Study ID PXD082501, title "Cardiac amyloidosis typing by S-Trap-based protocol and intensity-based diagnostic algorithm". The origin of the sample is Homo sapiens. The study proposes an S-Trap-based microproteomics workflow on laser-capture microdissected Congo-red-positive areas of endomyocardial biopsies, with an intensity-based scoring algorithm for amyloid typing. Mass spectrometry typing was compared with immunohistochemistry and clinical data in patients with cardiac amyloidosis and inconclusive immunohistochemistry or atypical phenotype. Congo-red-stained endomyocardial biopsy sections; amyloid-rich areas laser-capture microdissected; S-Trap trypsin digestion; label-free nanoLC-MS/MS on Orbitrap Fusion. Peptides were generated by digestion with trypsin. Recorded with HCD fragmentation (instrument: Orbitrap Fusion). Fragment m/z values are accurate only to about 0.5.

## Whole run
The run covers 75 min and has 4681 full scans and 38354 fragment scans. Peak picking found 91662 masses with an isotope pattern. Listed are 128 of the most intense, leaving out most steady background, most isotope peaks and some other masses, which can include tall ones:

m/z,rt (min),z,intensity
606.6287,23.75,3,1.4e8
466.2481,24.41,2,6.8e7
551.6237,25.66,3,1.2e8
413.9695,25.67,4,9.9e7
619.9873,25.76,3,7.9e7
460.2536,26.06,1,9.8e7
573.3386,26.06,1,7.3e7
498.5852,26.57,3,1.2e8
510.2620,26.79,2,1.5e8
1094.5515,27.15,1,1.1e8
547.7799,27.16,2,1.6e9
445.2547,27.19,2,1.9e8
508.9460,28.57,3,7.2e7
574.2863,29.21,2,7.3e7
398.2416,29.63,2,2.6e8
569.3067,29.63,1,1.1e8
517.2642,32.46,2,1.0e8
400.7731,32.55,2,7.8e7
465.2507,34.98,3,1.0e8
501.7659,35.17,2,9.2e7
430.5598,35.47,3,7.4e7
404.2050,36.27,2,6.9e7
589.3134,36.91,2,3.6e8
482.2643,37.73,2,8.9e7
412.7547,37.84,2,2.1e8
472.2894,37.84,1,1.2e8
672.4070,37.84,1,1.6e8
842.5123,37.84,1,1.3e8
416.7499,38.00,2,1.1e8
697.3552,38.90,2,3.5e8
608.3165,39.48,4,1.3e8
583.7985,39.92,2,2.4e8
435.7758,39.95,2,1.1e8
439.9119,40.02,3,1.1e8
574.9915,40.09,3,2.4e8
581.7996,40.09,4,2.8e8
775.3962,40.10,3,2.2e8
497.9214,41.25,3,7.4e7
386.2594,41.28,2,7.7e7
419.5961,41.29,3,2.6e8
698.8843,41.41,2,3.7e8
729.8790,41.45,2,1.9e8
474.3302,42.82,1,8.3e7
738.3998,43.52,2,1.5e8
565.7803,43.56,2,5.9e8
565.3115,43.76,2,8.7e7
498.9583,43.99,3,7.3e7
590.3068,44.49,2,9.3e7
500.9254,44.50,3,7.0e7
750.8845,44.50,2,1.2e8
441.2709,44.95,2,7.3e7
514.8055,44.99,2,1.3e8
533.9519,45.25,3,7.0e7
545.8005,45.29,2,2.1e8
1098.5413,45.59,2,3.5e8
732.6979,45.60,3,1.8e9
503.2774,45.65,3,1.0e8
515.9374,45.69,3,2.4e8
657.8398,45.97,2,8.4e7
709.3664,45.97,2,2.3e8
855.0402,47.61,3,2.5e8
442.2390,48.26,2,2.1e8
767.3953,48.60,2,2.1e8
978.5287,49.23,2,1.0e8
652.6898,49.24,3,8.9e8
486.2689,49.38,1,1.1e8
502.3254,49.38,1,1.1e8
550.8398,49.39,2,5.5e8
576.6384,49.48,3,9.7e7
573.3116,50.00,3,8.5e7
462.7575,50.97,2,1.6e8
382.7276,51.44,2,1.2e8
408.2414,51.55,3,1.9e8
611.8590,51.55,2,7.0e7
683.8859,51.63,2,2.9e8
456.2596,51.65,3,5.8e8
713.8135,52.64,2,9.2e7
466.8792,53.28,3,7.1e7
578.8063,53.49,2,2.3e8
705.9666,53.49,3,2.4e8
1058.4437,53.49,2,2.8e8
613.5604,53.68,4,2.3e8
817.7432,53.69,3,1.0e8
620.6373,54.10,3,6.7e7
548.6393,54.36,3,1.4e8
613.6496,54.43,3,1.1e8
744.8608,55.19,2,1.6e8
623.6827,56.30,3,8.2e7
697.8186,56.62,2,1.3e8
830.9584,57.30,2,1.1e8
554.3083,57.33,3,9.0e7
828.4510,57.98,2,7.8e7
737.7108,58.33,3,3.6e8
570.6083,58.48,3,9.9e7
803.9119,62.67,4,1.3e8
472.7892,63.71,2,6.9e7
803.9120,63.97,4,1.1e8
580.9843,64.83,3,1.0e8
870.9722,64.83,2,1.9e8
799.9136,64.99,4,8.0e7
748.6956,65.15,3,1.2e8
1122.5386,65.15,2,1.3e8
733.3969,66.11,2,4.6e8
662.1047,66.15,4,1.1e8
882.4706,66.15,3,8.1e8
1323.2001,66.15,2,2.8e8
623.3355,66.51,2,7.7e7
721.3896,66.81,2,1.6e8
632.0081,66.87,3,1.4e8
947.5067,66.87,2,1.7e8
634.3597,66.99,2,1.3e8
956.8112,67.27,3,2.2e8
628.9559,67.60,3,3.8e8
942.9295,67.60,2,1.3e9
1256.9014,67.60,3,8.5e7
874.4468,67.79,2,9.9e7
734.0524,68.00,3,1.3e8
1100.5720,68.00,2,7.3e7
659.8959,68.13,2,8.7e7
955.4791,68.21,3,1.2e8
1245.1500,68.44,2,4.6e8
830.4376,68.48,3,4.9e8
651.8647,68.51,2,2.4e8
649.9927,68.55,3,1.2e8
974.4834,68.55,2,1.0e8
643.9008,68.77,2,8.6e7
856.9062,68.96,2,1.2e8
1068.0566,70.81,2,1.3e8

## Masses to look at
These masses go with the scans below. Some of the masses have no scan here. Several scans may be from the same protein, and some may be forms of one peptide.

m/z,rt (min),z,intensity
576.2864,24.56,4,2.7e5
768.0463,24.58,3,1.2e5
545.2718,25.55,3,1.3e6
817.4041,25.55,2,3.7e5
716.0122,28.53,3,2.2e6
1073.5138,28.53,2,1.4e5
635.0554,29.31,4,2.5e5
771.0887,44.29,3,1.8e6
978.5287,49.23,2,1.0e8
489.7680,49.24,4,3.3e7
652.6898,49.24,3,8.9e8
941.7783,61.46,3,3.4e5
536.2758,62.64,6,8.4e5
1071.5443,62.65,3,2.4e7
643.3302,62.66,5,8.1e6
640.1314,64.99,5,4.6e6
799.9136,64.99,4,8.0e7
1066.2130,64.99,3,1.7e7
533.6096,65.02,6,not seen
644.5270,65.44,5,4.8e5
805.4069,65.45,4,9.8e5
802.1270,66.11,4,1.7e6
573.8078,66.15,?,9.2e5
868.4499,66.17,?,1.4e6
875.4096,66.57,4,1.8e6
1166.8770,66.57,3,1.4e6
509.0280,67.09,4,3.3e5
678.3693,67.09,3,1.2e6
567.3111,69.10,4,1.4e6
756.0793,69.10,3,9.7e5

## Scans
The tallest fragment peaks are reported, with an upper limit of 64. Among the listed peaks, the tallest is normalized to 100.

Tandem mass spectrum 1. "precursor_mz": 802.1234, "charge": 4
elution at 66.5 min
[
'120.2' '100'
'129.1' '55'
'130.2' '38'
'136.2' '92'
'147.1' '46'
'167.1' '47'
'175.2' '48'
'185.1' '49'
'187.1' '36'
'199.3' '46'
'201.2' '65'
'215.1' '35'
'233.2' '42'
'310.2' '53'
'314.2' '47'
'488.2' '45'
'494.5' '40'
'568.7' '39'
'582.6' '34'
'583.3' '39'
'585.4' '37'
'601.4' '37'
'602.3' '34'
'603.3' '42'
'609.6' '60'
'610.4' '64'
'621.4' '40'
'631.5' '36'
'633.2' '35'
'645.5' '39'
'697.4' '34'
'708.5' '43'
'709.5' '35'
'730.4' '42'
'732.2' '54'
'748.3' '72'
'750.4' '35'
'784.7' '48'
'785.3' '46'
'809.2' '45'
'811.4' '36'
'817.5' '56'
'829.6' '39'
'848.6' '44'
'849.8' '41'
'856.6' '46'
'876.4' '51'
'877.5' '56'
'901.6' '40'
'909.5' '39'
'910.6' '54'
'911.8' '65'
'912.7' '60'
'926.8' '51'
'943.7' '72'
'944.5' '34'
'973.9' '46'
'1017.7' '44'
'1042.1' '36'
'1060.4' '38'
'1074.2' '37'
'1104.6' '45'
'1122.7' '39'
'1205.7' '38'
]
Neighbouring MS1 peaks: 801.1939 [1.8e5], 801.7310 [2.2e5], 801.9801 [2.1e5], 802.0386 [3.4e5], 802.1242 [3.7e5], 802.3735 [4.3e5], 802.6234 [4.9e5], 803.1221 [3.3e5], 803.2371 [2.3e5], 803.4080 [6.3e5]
Peak assignments: 120.2 (imm F), 129.1 (y1-H2O), 136.2 (imm Y), 147.1 (y1), 488.2 (b4), 494.5 (y4), 601.4 (b5), 748.3 (b6), 785.3 (y14 2+), 876.4 (b7), 926.8 (b17 2+), 943.7 (y17 2+), 1060.4 (b9)
Sequence: C(cam)PETLFQPSFIGMESAGIHETTYN(deam)SIM(ox)K [75%]; none of these [25%]
Protein: Actin, alpha cardiac muscle 1 (ACTC1, P68032) (or a close relative), if the peptide is right

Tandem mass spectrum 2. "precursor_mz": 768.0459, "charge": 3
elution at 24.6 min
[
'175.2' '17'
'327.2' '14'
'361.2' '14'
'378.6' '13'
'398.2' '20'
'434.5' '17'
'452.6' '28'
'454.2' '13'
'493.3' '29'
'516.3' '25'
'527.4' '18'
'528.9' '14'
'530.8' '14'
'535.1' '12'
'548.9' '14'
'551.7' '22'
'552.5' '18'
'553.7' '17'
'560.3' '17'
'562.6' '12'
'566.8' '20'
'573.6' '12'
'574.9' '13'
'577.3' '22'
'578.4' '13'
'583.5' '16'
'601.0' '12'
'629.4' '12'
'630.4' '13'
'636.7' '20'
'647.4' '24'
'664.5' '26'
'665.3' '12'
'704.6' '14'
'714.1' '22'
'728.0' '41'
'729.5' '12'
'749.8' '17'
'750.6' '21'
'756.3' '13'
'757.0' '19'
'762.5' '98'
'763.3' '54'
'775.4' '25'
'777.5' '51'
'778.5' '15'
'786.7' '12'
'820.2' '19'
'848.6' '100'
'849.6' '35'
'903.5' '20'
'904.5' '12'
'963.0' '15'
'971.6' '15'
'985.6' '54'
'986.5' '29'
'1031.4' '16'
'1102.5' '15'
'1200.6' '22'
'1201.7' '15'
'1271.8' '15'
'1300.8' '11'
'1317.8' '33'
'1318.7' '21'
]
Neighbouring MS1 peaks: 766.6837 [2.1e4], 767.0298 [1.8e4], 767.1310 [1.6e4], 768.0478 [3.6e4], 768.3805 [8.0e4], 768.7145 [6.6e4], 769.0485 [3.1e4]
Peak assignments: 175.2 (y1), 361.2 (y3), 452.6 (b9 2+), 493.3 (y9 2+), 516.3 (b10 2+), 551.7 (b11 2+), 560.3 (b6), 577.3 (y5), 601.0 (y11 2+), 629.4 (b7-H2O), 630.4 (b7-NH3), 636.7 (y12 2+), 647.4 (b7), 664.5 (y6), 665.3 (y6 isotope), 728.0 (b14 2+), 762.5 (p-H2O 3+), 775.4 (b8), 777.5 (y7), 778.5 (y7 isotope), 820.2 (b16 2+), 848.6 (y8), 849.6 (y8 isotope), 903.5 (b9), 904.5 (b9 isotope), 971.6 (b19 2+), 985.6 (y9), 986.5 (y9 isotope), 1031.4 (b10), 1102.5 (b11), 1200.6 (y11), 1201.7 (y11 isotope), 1271.8 (y12), 1317.8 (b13), 1318.7 (b13 isotope)
Sequence: RASASSSQQQASQHALSSEVSR [99%]
Protein: Myomesin-1 (MYOM1, P52179)

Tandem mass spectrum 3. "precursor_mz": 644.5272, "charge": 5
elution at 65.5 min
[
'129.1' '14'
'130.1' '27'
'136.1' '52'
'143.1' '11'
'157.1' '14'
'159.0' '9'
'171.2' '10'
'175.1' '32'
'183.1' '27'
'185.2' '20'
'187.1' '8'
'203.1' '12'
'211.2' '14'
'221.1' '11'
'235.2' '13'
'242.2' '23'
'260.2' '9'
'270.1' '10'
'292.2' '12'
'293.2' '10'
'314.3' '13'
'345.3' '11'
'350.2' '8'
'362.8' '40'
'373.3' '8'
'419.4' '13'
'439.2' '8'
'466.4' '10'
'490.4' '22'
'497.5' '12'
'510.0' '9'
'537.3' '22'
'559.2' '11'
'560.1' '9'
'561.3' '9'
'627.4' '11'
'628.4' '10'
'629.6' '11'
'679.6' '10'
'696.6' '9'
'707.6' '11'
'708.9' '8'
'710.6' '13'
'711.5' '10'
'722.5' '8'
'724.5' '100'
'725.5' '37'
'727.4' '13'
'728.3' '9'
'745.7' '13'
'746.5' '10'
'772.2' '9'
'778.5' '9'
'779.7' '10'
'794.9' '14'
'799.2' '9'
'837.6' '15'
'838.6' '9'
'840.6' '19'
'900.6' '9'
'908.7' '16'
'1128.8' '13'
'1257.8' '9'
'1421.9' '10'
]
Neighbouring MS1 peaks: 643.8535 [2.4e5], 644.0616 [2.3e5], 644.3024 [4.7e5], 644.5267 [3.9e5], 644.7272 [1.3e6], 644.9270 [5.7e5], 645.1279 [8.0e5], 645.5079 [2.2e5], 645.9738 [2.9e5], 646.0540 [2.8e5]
Peak assignments: 136.1 (imm Y), 175.1 (y1), 185.2 (b2-H2O), 203.1 (b2), 242.2 (b3-H2O), 260.2 (b3), 314.3 (y5 2+), 362.8 (y6 2+), 373.3 (b4), 419.4 (y3), 490.4 (y4), 627.4 (y5), 629.6 (y11 2+), 724.5 (y6), 725.5 (y6 isotope), 745.7 (b15 2+), 794.9 (b16 2+), 837.6 (y7), 838.6 (y7 isotope), 840.6 (y23 3+), 908.7 (y8), 1128.8 (y10), 1257.8 (y11)
Sequence: TTGIVLDSGDGVTHNVPIYEGYALPHAIMR with a sodium ion in place of a proton (+21.982 Da); the site is not settled [90%]
Protein: Actin, alpha cardiac muscle 1 (ACTC1, P68032) (or a close relative)

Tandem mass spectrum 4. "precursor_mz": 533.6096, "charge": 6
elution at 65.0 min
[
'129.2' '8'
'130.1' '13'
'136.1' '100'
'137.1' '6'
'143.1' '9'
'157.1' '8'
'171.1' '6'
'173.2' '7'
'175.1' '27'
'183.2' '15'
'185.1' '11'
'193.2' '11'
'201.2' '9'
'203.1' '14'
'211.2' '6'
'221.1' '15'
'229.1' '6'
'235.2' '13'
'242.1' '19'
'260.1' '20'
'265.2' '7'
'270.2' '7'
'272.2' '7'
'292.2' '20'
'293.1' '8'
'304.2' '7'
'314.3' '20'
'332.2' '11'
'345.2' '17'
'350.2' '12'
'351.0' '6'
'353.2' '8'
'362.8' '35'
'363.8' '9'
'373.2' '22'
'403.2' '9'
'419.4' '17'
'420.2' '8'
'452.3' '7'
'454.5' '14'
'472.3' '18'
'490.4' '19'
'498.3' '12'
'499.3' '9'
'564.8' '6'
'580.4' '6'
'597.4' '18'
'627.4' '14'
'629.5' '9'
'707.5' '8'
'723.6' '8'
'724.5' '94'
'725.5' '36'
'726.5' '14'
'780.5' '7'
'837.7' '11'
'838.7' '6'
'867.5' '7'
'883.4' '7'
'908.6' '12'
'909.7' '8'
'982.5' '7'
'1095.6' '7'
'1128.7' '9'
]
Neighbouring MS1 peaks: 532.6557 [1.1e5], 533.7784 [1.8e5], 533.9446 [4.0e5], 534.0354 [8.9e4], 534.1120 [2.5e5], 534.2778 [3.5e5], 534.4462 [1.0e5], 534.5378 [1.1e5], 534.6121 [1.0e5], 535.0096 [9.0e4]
Compared with scan 3, this peptide measures about 21.99 Da lighter. The peaks in common include that scan's y4, y5, y5 2+, y6, y6 2+, y8, y10 and y11 2+.
Peak assignments: 136.1 (imm Y), 157.1 (y1-H2O), 175.1 (y1), 185.1 (b2-H2O), 203.1 (b2), 242.1 (b3-H2O), 260.1 (b3), 314.3 (y5 2+), 345.2 (a4), 362.8 (y6 2+), 373.2 (b4), 419.4 (y7 2+ or y3), 472.3 (b5), 490.4 (y4), 564.8 (y10 2+), 627.4 (y5), 629.5 (y11 2+), 724.5 (y6), 725.5 (y6 isotope), 908.6 (y8), 909.7 (y8 isotope), 1128.7 (y10)
Sequence: TTGIVLDSGDGVTHNVPIYEGYALPHAIMR [90%]
Protein: Actin, alpha cardiac muscle 1 (ACTC1, P68032) (or a close relative)

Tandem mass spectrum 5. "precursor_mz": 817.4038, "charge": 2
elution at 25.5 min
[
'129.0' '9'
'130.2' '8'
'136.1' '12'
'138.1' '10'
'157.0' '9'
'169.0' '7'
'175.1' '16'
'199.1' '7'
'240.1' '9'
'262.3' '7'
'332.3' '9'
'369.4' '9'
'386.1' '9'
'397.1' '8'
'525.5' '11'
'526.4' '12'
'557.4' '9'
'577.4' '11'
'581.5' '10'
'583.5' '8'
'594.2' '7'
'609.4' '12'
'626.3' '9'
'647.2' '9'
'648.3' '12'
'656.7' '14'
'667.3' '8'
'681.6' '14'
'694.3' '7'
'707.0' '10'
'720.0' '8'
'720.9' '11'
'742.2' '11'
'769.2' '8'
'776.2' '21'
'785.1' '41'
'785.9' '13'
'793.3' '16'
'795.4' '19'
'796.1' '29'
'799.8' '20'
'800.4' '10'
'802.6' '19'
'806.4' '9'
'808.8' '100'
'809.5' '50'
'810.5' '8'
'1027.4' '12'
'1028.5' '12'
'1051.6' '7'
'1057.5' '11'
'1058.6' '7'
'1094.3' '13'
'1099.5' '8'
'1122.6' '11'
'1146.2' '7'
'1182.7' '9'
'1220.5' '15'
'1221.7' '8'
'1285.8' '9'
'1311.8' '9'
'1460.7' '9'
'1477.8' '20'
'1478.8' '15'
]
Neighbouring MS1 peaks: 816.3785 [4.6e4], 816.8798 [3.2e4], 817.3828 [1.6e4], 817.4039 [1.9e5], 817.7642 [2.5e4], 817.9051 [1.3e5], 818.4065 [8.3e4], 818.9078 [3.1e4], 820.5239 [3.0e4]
Peak assignments: 129.0 (a1), 136.1 (imm Y), 175.1 (y1), 262.3 (y2), 332.3 (y3-NH3), 386.1 (y7 2+ or a4), 397.1 (b4-NH3), 526.4 (b10 2+), 577.4 (b5), 583.5 (y5), 667.3 (y6-NH3), 806.4 (b7), 808.8 (p-H2O 2+), 1051.6 (b10), 1057.5 (y10), 1058.6 (y10 isotope), 1122.6 (b11), 1220.5 (y11), 1221.7 (y11 isotope), 1285.8 (b12), 1460.7 (y14-NH3), 1477.8 (y14), 1478.8 (y14 isotope)
Sequence: RSAVYTQGSTAYSSR [99%]
Protein: Myomesin-1 (MYOM1, P52179)

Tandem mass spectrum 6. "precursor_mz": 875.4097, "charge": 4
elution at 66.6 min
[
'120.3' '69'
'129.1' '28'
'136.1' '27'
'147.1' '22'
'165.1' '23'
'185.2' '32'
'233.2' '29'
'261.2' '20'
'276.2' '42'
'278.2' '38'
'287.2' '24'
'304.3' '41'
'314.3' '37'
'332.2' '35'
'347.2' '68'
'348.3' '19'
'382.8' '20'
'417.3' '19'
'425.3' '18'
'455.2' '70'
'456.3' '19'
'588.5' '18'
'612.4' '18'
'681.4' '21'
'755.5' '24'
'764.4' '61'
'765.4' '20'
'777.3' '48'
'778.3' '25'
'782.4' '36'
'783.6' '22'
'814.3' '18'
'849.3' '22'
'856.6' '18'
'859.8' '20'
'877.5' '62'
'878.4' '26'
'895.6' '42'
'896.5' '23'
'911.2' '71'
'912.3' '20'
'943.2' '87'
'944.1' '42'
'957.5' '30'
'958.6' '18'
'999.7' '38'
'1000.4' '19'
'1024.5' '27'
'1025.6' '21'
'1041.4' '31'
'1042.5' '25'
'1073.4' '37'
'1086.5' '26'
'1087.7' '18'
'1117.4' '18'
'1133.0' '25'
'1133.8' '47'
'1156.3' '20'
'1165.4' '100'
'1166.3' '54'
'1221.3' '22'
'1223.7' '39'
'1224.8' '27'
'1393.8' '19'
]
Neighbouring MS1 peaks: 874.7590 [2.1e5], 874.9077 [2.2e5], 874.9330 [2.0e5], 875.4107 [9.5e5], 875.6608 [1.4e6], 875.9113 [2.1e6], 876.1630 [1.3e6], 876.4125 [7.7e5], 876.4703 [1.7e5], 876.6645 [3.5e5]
Peak assignments: 120.3 (imm F), 129.1 (y1-H2O), 136.1 (imm Y), 147.1 (y1), 261.2 (y2-NH3), 276.2 (a2), 278.2 (y2), 287.2 (b2-NH3), 304.3 (b2), 455.2 (b3), 456.3 (b3 isotope), 612.4 (y10 2+), 681.4 (b5), 755.5 (y6), 764.4 (b6-H2O), 765.4 (b6-H2O isotope), 777.3 (y21 3+), 782.4 (b6), 783.6 (b6 isotope), 856.6 (y7), 895.6 (b7), 896.5 (b7 isotope), 943.2 (y17 2+), 957.5 (y8), 958.6 (y8 isotope), 999.7 (y18 2+), 1024.5 (b8-H2O), 1025.6 (b8-H2O isotope), 1073.4 (y19 2+), 1086.5 (y9), 1087.7 (y9 isotope), 1156.3 (y21-H2O 2+), 1165.4 (y21 2+), 1223.7 (y10), 1224.8 (y10 isotope), 1393.8 (y12)
Sequence: FRC(triox)PETLFQPSFIGM(ox)ESAGIHETTYNSIMK [85%]; none of these [15%]
Protein: Actin, alpha cardiac muscle 1 (ACTC1, P68032) (or a close relative)

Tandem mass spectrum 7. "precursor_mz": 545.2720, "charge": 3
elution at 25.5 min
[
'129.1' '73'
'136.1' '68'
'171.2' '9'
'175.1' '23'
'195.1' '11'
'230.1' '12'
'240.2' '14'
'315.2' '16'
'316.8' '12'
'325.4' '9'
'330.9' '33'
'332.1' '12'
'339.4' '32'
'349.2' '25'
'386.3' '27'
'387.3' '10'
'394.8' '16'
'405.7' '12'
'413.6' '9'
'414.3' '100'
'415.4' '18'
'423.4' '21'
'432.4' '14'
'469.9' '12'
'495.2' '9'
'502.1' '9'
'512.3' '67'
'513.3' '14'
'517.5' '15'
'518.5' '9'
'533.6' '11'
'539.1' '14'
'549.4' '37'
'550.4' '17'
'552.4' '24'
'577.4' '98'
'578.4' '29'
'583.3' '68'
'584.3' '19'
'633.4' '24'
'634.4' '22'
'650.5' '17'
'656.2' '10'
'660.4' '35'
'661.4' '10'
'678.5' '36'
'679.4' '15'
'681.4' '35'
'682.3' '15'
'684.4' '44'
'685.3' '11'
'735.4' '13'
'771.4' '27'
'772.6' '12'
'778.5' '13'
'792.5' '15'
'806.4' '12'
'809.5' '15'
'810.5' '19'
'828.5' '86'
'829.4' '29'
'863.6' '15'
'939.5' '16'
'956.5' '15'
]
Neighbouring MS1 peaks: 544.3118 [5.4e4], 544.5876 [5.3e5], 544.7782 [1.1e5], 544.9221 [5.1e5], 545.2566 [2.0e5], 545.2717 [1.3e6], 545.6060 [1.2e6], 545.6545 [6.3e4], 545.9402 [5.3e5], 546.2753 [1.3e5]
Same neutral mass as scan 5, in a different charge state and at about the same time. Recurring here: scan 5's b5, b7, y1 and y5.
Peak assignments: 129.1 (a1), 136.1 (imm Y), 175.1 (y1), 315.2 (b3), 349.2 (y3), 386.3 (y7 2+ or a4), 394.8 (b7-H2O 2+), 414.3 (b4), 415.4 (b4 isotope), 432.4 (b8 2+), 512.3 (y4), 513.3 (y4 isotope), 517.5 (b10-H2O 2+), 549.4 (a5), 577.4 (b5), 578.4 (b5 isotope), 583.3 (y5), 584.3 (y5 isotope), 650.5 (a6), 660.4 (y12 2+), 678.5 (b6), 679.4 (b6 isotope), 684.4 (y6), 685.3 (y6 isotope), 771.4 (y7), 772.6 (y7 isotope), 806.4 (b7), 828.5 (y8), 829.4 (y8 isotope), 863.6 (b8), 939.5 (y9-NH3), 956.5 (y9)
Sequence: RSAVYTQGSTAYSSR [99%]
Protein: Myomesin-1 (MYOM1, P52179)

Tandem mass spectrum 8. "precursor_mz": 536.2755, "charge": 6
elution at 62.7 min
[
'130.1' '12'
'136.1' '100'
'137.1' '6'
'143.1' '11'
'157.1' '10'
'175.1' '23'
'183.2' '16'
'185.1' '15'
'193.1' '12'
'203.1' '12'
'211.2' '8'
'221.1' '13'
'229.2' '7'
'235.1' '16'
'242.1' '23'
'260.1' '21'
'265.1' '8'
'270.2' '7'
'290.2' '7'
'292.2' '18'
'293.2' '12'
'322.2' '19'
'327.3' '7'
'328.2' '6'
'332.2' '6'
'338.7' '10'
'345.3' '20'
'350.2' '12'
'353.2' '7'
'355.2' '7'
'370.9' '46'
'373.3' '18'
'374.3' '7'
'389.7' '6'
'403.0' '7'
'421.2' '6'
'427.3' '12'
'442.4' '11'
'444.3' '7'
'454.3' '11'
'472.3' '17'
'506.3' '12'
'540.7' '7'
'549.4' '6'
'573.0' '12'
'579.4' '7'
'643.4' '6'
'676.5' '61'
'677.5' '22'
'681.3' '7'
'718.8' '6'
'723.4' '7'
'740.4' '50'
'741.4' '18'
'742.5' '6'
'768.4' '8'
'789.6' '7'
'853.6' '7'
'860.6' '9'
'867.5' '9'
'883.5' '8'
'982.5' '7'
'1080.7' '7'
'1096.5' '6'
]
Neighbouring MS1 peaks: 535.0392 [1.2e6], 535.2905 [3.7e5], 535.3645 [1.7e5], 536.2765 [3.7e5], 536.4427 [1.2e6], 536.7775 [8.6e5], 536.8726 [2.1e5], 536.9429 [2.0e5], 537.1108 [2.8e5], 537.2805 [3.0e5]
Against scan 4, the neutral mass is about 16.00 Da heavier. The peaks in common include scan 4's b2, b3, b4 and b5. Shifted by that mass, divided by the ion's charge: that scan's y4 to 506.3, y5 to 643.4, y6 to 740.4, y6 2+ to 370.9, y10 2+ to 573.0.
Peak assignments: 136.1 (imm Y), 157.1 (y1-H2O), 175.1 (y1 or a2), 185.1 (b2-H2O), 203.1 (b2), 242.1 (b3-H2O), 260.1 (b3), 322.2 (y2), 345.3 (a4), 355.2 (b4-H2O), 370.9 (y6 2+), 373.3 (b4), 427.3 (y7 2+), 444.3 (a5), 454.3 (b5-H2O), 472.3 (b5), 506.3 (y4), 573.0 (y10 2+), 643.4 (y5), 723.4 (y6-NH3), 740.4 (y6), 741.4 (y6 isotope), 853.6 (y7)
Sequence: TTGIVLDSGDGVTHNVPIYEGYALPHAIM(ox)R [90%]
Protein: Actin, alpha cardiac muscle 1 (ACTC1, P68032) (or a close relative)

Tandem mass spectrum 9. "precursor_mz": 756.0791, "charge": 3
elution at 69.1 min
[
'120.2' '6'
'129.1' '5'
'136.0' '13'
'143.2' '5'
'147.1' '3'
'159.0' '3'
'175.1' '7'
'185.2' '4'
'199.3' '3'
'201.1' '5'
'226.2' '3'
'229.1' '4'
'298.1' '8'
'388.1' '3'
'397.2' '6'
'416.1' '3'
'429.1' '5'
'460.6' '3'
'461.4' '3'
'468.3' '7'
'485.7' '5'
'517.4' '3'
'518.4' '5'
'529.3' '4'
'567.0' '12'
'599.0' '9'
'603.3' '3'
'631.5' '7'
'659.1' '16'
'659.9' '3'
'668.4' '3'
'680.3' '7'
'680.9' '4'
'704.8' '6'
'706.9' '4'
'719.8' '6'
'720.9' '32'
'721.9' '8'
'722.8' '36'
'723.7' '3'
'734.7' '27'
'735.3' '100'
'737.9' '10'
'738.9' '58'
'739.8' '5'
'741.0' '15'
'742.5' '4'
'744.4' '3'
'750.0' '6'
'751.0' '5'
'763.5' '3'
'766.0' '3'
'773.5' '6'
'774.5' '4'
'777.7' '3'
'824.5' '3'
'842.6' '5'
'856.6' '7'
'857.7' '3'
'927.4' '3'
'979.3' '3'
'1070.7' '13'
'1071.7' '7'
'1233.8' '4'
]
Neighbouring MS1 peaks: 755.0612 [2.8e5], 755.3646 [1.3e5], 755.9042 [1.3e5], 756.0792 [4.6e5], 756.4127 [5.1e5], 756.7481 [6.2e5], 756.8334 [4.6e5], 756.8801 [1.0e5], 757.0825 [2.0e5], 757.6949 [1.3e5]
Peak assignments: 136.0 (imm Y), 175.1 (y1), 201.1 (a2), 229.1 (b2), 518.4 (y4), 599.0 (y9 2+), 631.5 (y5), 706.9 (y11 2+), 738.9 (b13-H2O 2+ or b13-NH3 2+), 763.5 (y12 2+), 773.5 (y6), 774.5 (y6 isotope), 1070.7 (b10), 1071.7 (b10 isotope), 1233.8 (b11)
Sequence: LDLAGRDLTDYLM(ox)K(me)ILTER [90%]
Protein: Actin, alpha cardiac muscle 1 (ACTC1, P68032) (or a close relative)

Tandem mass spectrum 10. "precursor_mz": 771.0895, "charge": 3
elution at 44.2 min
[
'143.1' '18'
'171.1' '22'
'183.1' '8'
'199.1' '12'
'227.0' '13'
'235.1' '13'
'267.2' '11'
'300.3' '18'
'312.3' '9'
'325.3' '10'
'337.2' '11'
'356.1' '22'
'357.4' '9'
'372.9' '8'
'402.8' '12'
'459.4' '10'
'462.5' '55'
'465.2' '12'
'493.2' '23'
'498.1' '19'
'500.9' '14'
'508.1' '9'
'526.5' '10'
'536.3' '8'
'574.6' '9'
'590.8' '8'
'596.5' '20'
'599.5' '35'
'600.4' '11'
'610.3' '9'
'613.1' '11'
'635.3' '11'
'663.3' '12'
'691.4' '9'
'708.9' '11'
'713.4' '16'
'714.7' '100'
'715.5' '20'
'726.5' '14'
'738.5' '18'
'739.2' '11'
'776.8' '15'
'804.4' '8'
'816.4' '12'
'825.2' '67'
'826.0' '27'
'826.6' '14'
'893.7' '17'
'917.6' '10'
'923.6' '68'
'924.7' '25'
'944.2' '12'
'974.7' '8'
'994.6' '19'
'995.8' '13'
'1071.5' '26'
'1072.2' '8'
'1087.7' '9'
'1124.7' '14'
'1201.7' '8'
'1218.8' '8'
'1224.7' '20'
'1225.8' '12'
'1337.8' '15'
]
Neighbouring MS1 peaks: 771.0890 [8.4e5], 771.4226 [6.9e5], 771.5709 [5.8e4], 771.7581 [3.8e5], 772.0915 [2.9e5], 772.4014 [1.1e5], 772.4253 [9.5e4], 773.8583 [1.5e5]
Peak assignments: 143.1 (a2), 171.1 (b2), 300.3 (y5 2+), 357.4 (y6 2+), 462.5 (y8 2+), 526.5 (b5), 599.5 (y5), 600.4 (y5 isotope), 613.1 (y11 2+), 635.3 (a6), 663.3 (b6), 713.4 (y6), 714.7 (y19 3+), 776.8 (y14 2+), 825.2 (y15 2+), 826.6 (y7), 893.7 (y16 2+), 923.6 (y8), 924.7 (y8 isotope), 994.6 (y9), 995.8 (y9 isotope), 1071.5 (y19 2+), 1087.7 (b10), 1224.7 (y11), 1225.8 (y11 isotope), 1337.8 (y12)
Sequence: VAPEEHPTLLTEAPLNPK(me)ANR [80%]; none of these [20%]
Protein: Actin, alpha cardiac muscle 1 (ACTC1, P68032) (or a close relative), if the peptide is right

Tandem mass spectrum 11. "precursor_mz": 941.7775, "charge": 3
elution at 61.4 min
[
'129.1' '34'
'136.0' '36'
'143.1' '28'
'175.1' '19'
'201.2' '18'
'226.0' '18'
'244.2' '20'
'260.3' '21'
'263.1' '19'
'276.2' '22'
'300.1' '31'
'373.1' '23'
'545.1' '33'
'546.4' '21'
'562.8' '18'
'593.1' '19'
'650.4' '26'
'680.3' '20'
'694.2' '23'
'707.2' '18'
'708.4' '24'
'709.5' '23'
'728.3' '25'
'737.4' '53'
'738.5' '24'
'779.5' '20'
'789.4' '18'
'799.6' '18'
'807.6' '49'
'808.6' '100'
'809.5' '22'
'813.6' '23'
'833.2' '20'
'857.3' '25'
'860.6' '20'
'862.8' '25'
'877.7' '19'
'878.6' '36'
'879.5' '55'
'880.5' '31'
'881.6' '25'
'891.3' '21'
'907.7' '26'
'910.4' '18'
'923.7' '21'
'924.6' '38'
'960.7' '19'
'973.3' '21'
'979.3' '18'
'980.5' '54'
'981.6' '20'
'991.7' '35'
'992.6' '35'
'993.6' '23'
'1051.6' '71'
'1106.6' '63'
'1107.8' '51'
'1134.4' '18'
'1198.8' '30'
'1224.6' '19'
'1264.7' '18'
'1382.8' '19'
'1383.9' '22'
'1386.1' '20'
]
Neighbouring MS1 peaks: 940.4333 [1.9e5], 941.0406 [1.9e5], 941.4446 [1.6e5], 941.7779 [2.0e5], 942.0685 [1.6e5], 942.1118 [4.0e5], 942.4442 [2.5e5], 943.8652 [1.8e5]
Peak assignments: 129.1 (y1-H2O), 136.0 (imm Y), 244.2 (a2), 276.2 (y2), 545.1 (b4 or b9-H2O 2+), 650.4 (y6), 708.4 (b5), 737.4 (y7), 738.5 (y7 isotope), 779.5 (a6), 789.4 (b6-H2O), 807.6 (b6), 808.6 (y8), 809.5 (y8 isotope), 813.6 (b13 2+), 860.6 (b7-H2O), 878.6 (b7), 879.5 (y9), 880.5 (y9 isotope), 973.3 (b16 2+), 980.5 (y10), 981.6 (y10 isotope), 991.7 (b8), 1051.6 (y11), 1106.6 (b9), 1107.8 (b9 isotope), 1198.8 (y12), 1382.8 (b11)
Sequence: EK(me)LC(cam)YVALDFENEM(ox)ATAASSSSLEK [75%]; E(me)KLC(cam)YVALDFENEM(ox)ATAASSSSLEK [10%]; none of these [15%]
Protein: Actin, alpha cardiac muscle 1 (ACTC1, P68032) (or a close relative)

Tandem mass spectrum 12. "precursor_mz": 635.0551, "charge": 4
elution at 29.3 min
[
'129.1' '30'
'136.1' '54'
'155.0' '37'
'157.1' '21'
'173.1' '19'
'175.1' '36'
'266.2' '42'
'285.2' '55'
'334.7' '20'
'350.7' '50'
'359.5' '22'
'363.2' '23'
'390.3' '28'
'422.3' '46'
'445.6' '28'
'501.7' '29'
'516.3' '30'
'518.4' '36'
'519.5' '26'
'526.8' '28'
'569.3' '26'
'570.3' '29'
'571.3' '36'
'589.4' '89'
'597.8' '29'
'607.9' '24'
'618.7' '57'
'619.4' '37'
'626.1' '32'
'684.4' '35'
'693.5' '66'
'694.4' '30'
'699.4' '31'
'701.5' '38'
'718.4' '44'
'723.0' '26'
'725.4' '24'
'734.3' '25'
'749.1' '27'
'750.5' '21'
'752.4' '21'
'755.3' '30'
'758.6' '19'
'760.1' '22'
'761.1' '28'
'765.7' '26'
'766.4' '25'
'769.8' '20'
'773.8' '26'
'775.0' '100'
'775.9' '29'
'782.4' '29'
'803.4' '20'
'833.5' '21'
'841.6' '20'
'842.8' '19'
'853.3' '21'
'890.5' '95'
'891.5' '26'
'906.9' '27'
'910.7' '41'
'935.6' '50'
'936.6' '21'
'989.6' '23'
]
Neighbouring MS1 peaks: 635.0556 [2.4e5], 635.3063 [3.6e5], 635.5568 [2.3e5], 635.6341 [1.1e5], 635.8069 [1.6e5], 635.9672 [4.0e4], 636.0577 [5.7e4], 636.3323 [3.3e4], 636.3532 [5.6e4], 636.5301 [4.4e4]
Peak assignments: no ion series assigned
Sequence: no reliable match

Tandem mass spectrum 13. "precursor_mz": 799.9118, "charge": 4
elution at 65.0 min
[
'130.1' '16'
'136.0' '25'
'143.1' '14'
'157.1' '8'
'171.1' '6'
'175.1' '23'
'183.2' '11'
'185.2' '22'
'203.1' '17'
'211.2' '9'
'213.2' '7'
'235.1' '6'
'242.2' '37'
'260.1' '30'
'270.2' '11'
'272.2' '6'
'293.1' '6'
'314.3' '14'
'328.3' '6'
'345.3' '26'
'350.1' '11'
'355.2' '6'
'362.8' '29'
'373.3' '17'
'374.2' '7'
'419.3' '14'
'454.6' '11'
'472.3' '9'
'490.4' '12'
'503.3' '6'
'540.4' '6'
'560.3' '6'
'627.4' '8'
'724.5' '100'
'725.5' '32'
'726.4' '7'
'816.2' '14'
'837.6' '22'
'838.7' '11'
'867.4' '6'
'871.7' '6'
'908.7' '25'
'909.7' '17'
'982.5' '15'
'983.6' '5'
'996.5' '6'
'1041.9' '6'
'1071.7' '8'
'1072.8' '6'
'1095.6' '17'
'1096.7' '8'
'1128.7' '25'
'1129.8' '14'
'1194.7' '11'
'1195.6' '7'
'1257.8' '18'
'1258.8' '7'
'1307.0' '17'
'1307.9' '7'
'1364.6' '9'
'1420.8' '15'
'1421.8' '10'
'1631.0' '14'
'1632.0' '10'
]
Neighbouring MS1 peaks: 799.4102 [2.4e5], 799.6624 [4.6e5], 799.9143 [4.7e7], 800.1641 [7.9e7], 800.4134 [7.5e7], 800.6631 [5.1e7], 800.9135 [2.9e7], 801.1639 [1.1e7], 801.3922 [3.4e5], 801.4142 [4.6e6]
The same neutral mass as scan 4, in a different charge state and at about the same time. Shared peaks include that scan's y1, y4, y5, y5 2+, y6, y6 2+, y8 and y10.
Peak assignments: 175.1 (y1), 185.2 (b2-H2O), 203.1 (b2), 242.2 (b3-H2O), 260.1 (b3), 314.3 (y5 2+), 345.3 (a4), 355.2 (b4-H2O), 362.8 (y6 2+), 373.3 (b4), 419.3 (y3), 472.3 (b5), 490.4 (y4), 627.4 (y5), 724.5 (y6), 725.5 (y6 isotope), 816.2 (y14 2+), 837.6 (y7), 838.7 (y7 isotope), 871.7 (y24 3+), 908.7 (y8), 909.7 (y8 isotope), 1041.9 (y18 2+), 1071.7 (y9), 1072.8 (y9 isotope), 1128.7 (y10), 1129.8 (y10 isotope), 1257.8 (y11), 1258.8 (y11 isotope), 1307.0 (y24 2+), 1420.8 (y12), 1421.8 (y12 isotope), 1631.0 (y14), 1632.0 (y14 isotope)
Sequence: TTGIVLDSGDGVTHNVPIYEGYALPHAIMR [99%]
Protein: Actin, alpha cardiac muscle 1 (ACTC1, P68032) (or a close relative)

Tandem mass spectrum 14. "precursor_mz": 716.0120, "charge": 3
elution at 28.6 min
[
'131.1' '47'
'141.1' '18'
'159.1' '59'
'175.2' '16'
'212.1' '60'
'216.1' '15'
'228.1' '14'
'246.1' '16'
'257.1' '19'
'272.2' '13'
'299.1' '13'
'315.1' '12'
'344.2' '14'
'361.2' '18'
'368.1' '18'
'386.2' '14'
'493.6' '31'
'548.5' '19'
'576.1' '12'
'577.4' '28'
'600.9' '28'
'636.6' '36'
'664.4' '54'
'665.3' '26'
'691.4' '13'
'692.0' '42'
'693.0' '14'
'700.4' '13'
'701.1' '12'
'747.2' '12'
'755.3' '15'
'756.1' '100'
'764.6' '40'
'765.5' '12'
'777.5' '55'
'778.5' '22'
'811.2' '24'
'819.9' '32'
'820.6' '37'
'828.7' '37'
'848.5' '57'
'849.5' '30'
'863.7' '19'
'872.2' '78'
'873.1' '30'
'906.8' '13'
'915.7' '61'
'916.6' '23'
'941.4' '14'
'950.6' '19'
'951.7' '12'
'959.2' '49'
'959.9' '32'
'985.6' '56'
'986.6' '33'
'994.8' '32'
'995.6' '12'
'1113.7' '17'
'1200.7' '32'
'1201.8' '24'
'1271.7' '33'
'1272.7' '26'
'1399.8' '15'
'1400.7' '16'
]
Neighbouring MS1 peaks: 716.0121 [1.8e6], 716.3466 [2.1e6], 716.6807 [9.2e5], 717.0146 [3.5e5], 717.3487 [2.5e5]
Against scan 2, this peptide measures about 156.10 Da lighter. The peaks in common include scan 2's y7, y8, y9, y9 2+, y11, y11 2+, y12 and y12 2+.
Peak assignments: 131.1 (a2), 141.1 (b2-H2O), 159.1 (b2), 175.2 (y1), 212.1 (b3-H2O), 344.2 (y3-NH3), 361.2 (y3), 386.2 (b5-H2O), 493.6 (y9 2+), 548.5 (y10-H2O 2+), 577.4 (y5), 600.9 (y11 2+), 636.6 (y12 2+), 664.4 (y6), 665.3 (y6 isotope), 691.4 (y13-H2O 2+), 700.4 (y13 2+), 764.6 (y14 2+), 777.5 (y7), 778.5 (y7 isotope), 828.7 (y15 2+), 848.5 (y8), 849.5 (y8 isotope), 872.2 (y16 2+), 915.7 (y17 2+), 959.2 (y18 2+), 985.6 (y9), 994.8 (y19 2+), 1113.7 (y10), 1200.7 (y11), 1201.8 (y11 isotope), 1271.7 (y12), 1272.7 (y12 isotope), 1399.8 (y13), 1400.7 (y13 isotope)
Sequence: ASASSSQQQASQHALSSEVSR [99%]
Protein: Myomesin-1 (MYOM1, P52179)

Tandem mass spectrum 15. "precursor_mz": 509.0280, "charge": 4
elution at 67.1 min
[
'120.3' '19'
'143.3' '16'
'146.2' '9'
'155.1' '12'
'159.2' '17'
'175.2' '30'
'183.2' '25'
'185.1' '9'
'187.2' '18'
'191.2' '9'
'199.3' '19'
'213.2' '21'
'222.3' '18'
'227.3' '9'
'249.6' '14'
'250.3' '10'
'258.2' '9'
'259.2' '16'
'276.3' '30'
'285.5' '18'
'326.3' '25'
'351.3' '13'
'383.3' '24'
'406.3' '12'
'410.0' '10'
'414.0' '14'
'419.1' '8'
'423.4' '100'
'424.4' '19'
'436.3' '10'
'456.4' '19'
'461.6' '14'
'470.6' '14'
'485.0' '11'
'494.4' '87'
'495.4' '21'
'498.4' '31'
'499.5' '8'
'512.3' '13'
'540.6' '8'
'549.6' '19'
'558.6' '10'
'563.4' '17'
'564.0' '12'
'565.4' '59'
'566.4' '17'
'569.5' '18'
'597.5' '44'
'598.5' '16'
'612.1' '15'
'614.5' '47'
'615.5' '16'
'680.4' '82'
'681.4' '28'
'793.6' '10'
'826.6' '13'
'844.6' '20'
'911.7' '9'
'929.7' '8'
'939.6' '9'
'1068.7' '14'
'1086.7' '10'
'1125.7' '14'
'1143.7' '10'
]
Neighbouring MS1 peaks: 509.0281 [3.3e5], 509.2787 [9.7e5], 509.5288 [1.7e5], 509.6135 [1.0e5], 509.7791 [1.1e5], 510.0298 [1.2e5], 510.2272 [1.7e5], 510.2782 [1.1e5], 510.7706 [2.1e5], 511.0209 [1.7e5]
Peak assignments: 120.3 (imm F), 175.2 (y1), 199.3 (a2), 227.3 (b2), 259.2 (y2-NH3), 276.3 (y2), 383.3 (b3), 406.3 (y3-NH3), 423.4 (y3), 424.4 (y3 isotope), 494.4 (y4), 495.4 (y4 isotope), 498.4 (b4), 499.5 (b4 isotope), 563.4 (b10-H2O 2+), 565.4 (y5), 566.4 (y5 isotope), 569.5 (a5), 597.5 (b5), 598.5 (b5 isotope), 612.1 (b11-H2O 2+), 680.4 (y6), 681.4 (y6 isotope), 793.6 (y7), 844.6 (b7), 929.7 (a8), 939.6 (b8-H2O), 1068.7 (b9-H2O), 1086.7 (b9), 1125.7 (b10-H2O), 1143.7 (b10)
Sequence: LIRDVW(kyn)GIEGPIDAAFTR [85%]; none of these [15%]
Protein: Vitronectin (VTN, P04004)

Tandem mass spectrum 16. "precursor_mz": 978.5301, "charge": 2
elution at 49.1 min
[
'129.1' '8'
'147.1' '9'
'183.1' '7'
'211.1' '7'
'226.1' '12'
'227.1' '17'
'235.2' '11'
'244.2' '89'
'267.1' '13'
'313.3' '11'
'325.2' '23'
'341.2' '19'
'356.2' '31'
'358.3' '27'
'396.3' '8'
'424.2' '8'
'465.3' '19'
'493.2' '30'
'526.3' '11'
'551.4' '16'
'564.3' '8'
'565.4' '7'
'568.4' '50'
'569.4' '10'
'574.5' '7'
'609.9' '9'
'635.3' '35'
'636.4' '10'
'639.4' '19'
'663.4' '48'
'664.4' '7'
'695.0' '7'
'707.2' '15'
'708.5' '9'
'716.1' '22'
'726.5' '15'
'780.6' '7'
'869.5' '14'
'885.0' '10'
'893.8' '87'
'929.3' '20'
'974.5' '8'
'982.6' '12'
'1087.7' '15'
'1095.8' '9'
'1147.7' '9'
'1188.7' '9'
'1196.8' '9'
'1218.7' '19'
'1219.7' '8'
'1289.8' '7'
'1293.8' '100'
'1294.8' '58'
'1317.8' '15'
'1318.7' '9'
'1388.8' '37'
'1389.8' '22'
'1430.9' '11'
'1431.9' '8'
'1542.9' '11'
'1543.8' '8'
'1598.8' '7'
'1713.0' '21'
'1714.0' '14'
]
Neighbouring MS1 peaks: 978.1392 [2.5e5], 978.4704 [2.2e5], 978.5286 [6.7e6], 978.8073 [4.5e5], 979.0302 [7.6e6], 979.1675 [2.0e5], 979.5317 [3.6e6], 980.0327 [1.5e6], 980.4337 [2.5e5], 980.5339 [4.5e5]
Peak assignments: 129.1 (y1-H2O), 147.1 (y1), 226.1 (y2-H2O), 227.1 (y2-NH3), 244.2 (y2), 341.2 (y3-NH3), 358.3 (y3), 526.3 (b5), 551.4 (y5-NH3), 568.4 (y5), 569.4 (y5 isotope), 635.3 (a6), 639.4 (y6), 663.4 (b6), 664.4 (b6 isotope), 695.0 (b13 2+), 707.2 (y13-H2O 2+), 716.1 (y13 2+), 780.6 (y14 2+), 869.5 (y8), 893.8 (y16 2+), 929.3 (y17 2+), 974.5 (b9), 982.6 (y9), 1087.7 (b10), 1095.8 (y10), 1188.7 (b11), 1196.8 (y11), 1289.8 (a12), 1293.8 (y12), 1294.8 (y12 isotope), 1317.8 (b12), 1318.7 (b12 isotope), 1388.8 (b13), 1389.8 (b13 isotope), 1430.9 (y13), 1431.9 (y13 isotope), 1542.9 (y14-NH3), 1543.8 (y14-NH3 isotope), 1598.8 (b15), 1713.0 (b16), 1714.0 (b16 isotope)
Sequence: VAPEEHPTLLTEAPLNPK [99%]
Protein: Actin, alpha cardiac muscle 1 (ACTC1, P68032) (or a close relative)

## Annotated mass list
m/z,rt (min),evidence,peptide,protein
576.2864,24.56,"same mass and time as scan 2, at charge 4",RASASSSQQQASQHALSSEVSR,MYOM1
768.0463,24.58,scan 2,RASASSSQQQASQHALSSEVSR,MYOM1
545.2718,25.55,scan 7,RSAVYTQGSTAYSSR,MYOM1
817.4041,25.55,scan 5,RSAVYTQGSTAYSSR,MYOM1
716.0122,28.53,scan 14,ASASSSQQQASQHALSSEVSR,MYOM1
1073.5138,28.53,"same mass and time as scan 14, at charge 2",ASASSSQQQASQHALSSEVSR,MYOM1
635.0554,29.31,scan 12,unlabelled,-
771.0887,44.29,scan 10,VAPEEHPTLLTEAPLNPK(me)ANR (uncertain),"ACTC1 (or a close relative), if the peptide is right"
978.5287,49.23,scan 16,VAPEEHPTLLTEAPLNPK,ACTC1 (or a close relative)
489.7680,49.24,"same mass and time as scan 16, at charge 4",VAPEEHPTLLTEAPLNPK,ACTC1 (or a close relative)
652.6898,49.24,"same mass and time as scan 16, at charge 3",VAPEEHPTLLTEAPLNPK,ACTC1 (or a close relative)
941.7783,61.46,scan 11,EK(me)LC(cam)YVALDFENEM(ox)ATAASSSSLEK (site uncertain),ACTC1 (or a close relative)
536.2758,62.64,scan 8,TTGIVLDSGDGVTHNVPIYEGYALPHAIM(ox)R,ACTC1 (or a close relative)
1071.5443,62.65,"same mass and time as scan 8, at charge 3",TTGIVLDSGDGVTHNVPIYEGYALPHAIM(ox)R,ACTC1 (or a close relative)
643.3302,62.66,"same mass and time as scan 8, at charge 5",TTGIVLDSGDGVTHNVPIYEGYALPHAIM(ox)R,ACTC1 (or a close relative)
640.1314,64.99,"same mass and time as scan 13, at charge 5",TTGIVLDSGDGVTHNVPIYEGYALPHAIMR,ACTC1 (or a close relative)
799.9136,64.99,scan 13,TTGIVLDSGDGVTHNVPIYEGYALPHAIMR,ACTC1 (or a close relative)
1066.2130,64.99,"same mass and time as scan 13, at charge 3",TTGIVLDSGDGVTHNVPIYEGYALPHAIMR,ACTC1 (or a close relative)
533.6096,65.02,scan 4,TTGIVLDSGDGVTHNVPIYEGYALPHAIMR,ACTC1 (or a close relative)
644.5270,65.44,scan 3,"TTGIVLDSGDGVTHNVPIYEGYALPHAIMR, carrying a sodium ion in place of a proton (+21.982 Da) at an undetermined site",ACTC1 (or a close relative)
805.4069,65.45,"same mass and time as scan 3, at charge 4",TTGIVLDSGDGVTHNVPIYEGYALPHAIMR with a sodium ion in place of a proton (+21.982 Da); the site is not settled,ACTC1 (or a close relative)
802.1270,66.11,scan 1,C(cam)PETLFQPSFIGMESAGIHETTYN(deam)SIM(ox)K (uncertain),"ACTC1 (or a close relative), if the peptide is right"
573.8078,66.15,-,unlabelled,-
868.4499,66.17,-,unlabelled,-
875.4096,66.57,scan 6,FRC(triox)PETLFQPSFIGM(ox)ESAGIHETTYNSIMK,ACTC1 (or a close relative)
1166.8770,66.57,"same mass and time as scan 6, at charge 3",FRC(triox)PETLFQPSFIGM(ox)ESAGIHETTYNSIMK,ACTC1 (or a close relative)
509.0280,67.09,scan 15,LIRDVW(kyn)GIEGPIDAAFTR,VTN
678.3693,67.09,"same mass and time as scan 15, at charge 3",LIRDVW(kyn)GIEGPIDAAFTR,VTN
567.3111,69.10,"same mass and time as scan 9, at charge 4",LDLAGRDLTDYLM(ox)K(me)ILTER,ACTC1 (or a close relative)
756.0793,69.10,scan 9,LDLAGRDLTDYLM(ox)K(me)ILTER,ACTC1 (or a close relative)

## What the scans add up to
- Scans 2, 5, 7 and 14: 3 peptides of Myomesin-1 (MYOM1, P52179). These scans cover residues 35-49 and 63-84 of its 1685 residues.
- Scans 3, 4, 6, 8, 9, 11, 13 and 16: 5 peptides of Actin, alpha cardiac muscle 1 (ACTC1, P68032). These scans cover residues 98-115, 150-198, 216-240 and 257-286 of its 377 residues. Each could also come from a close relative. Scans 1 and 10 may belong here too.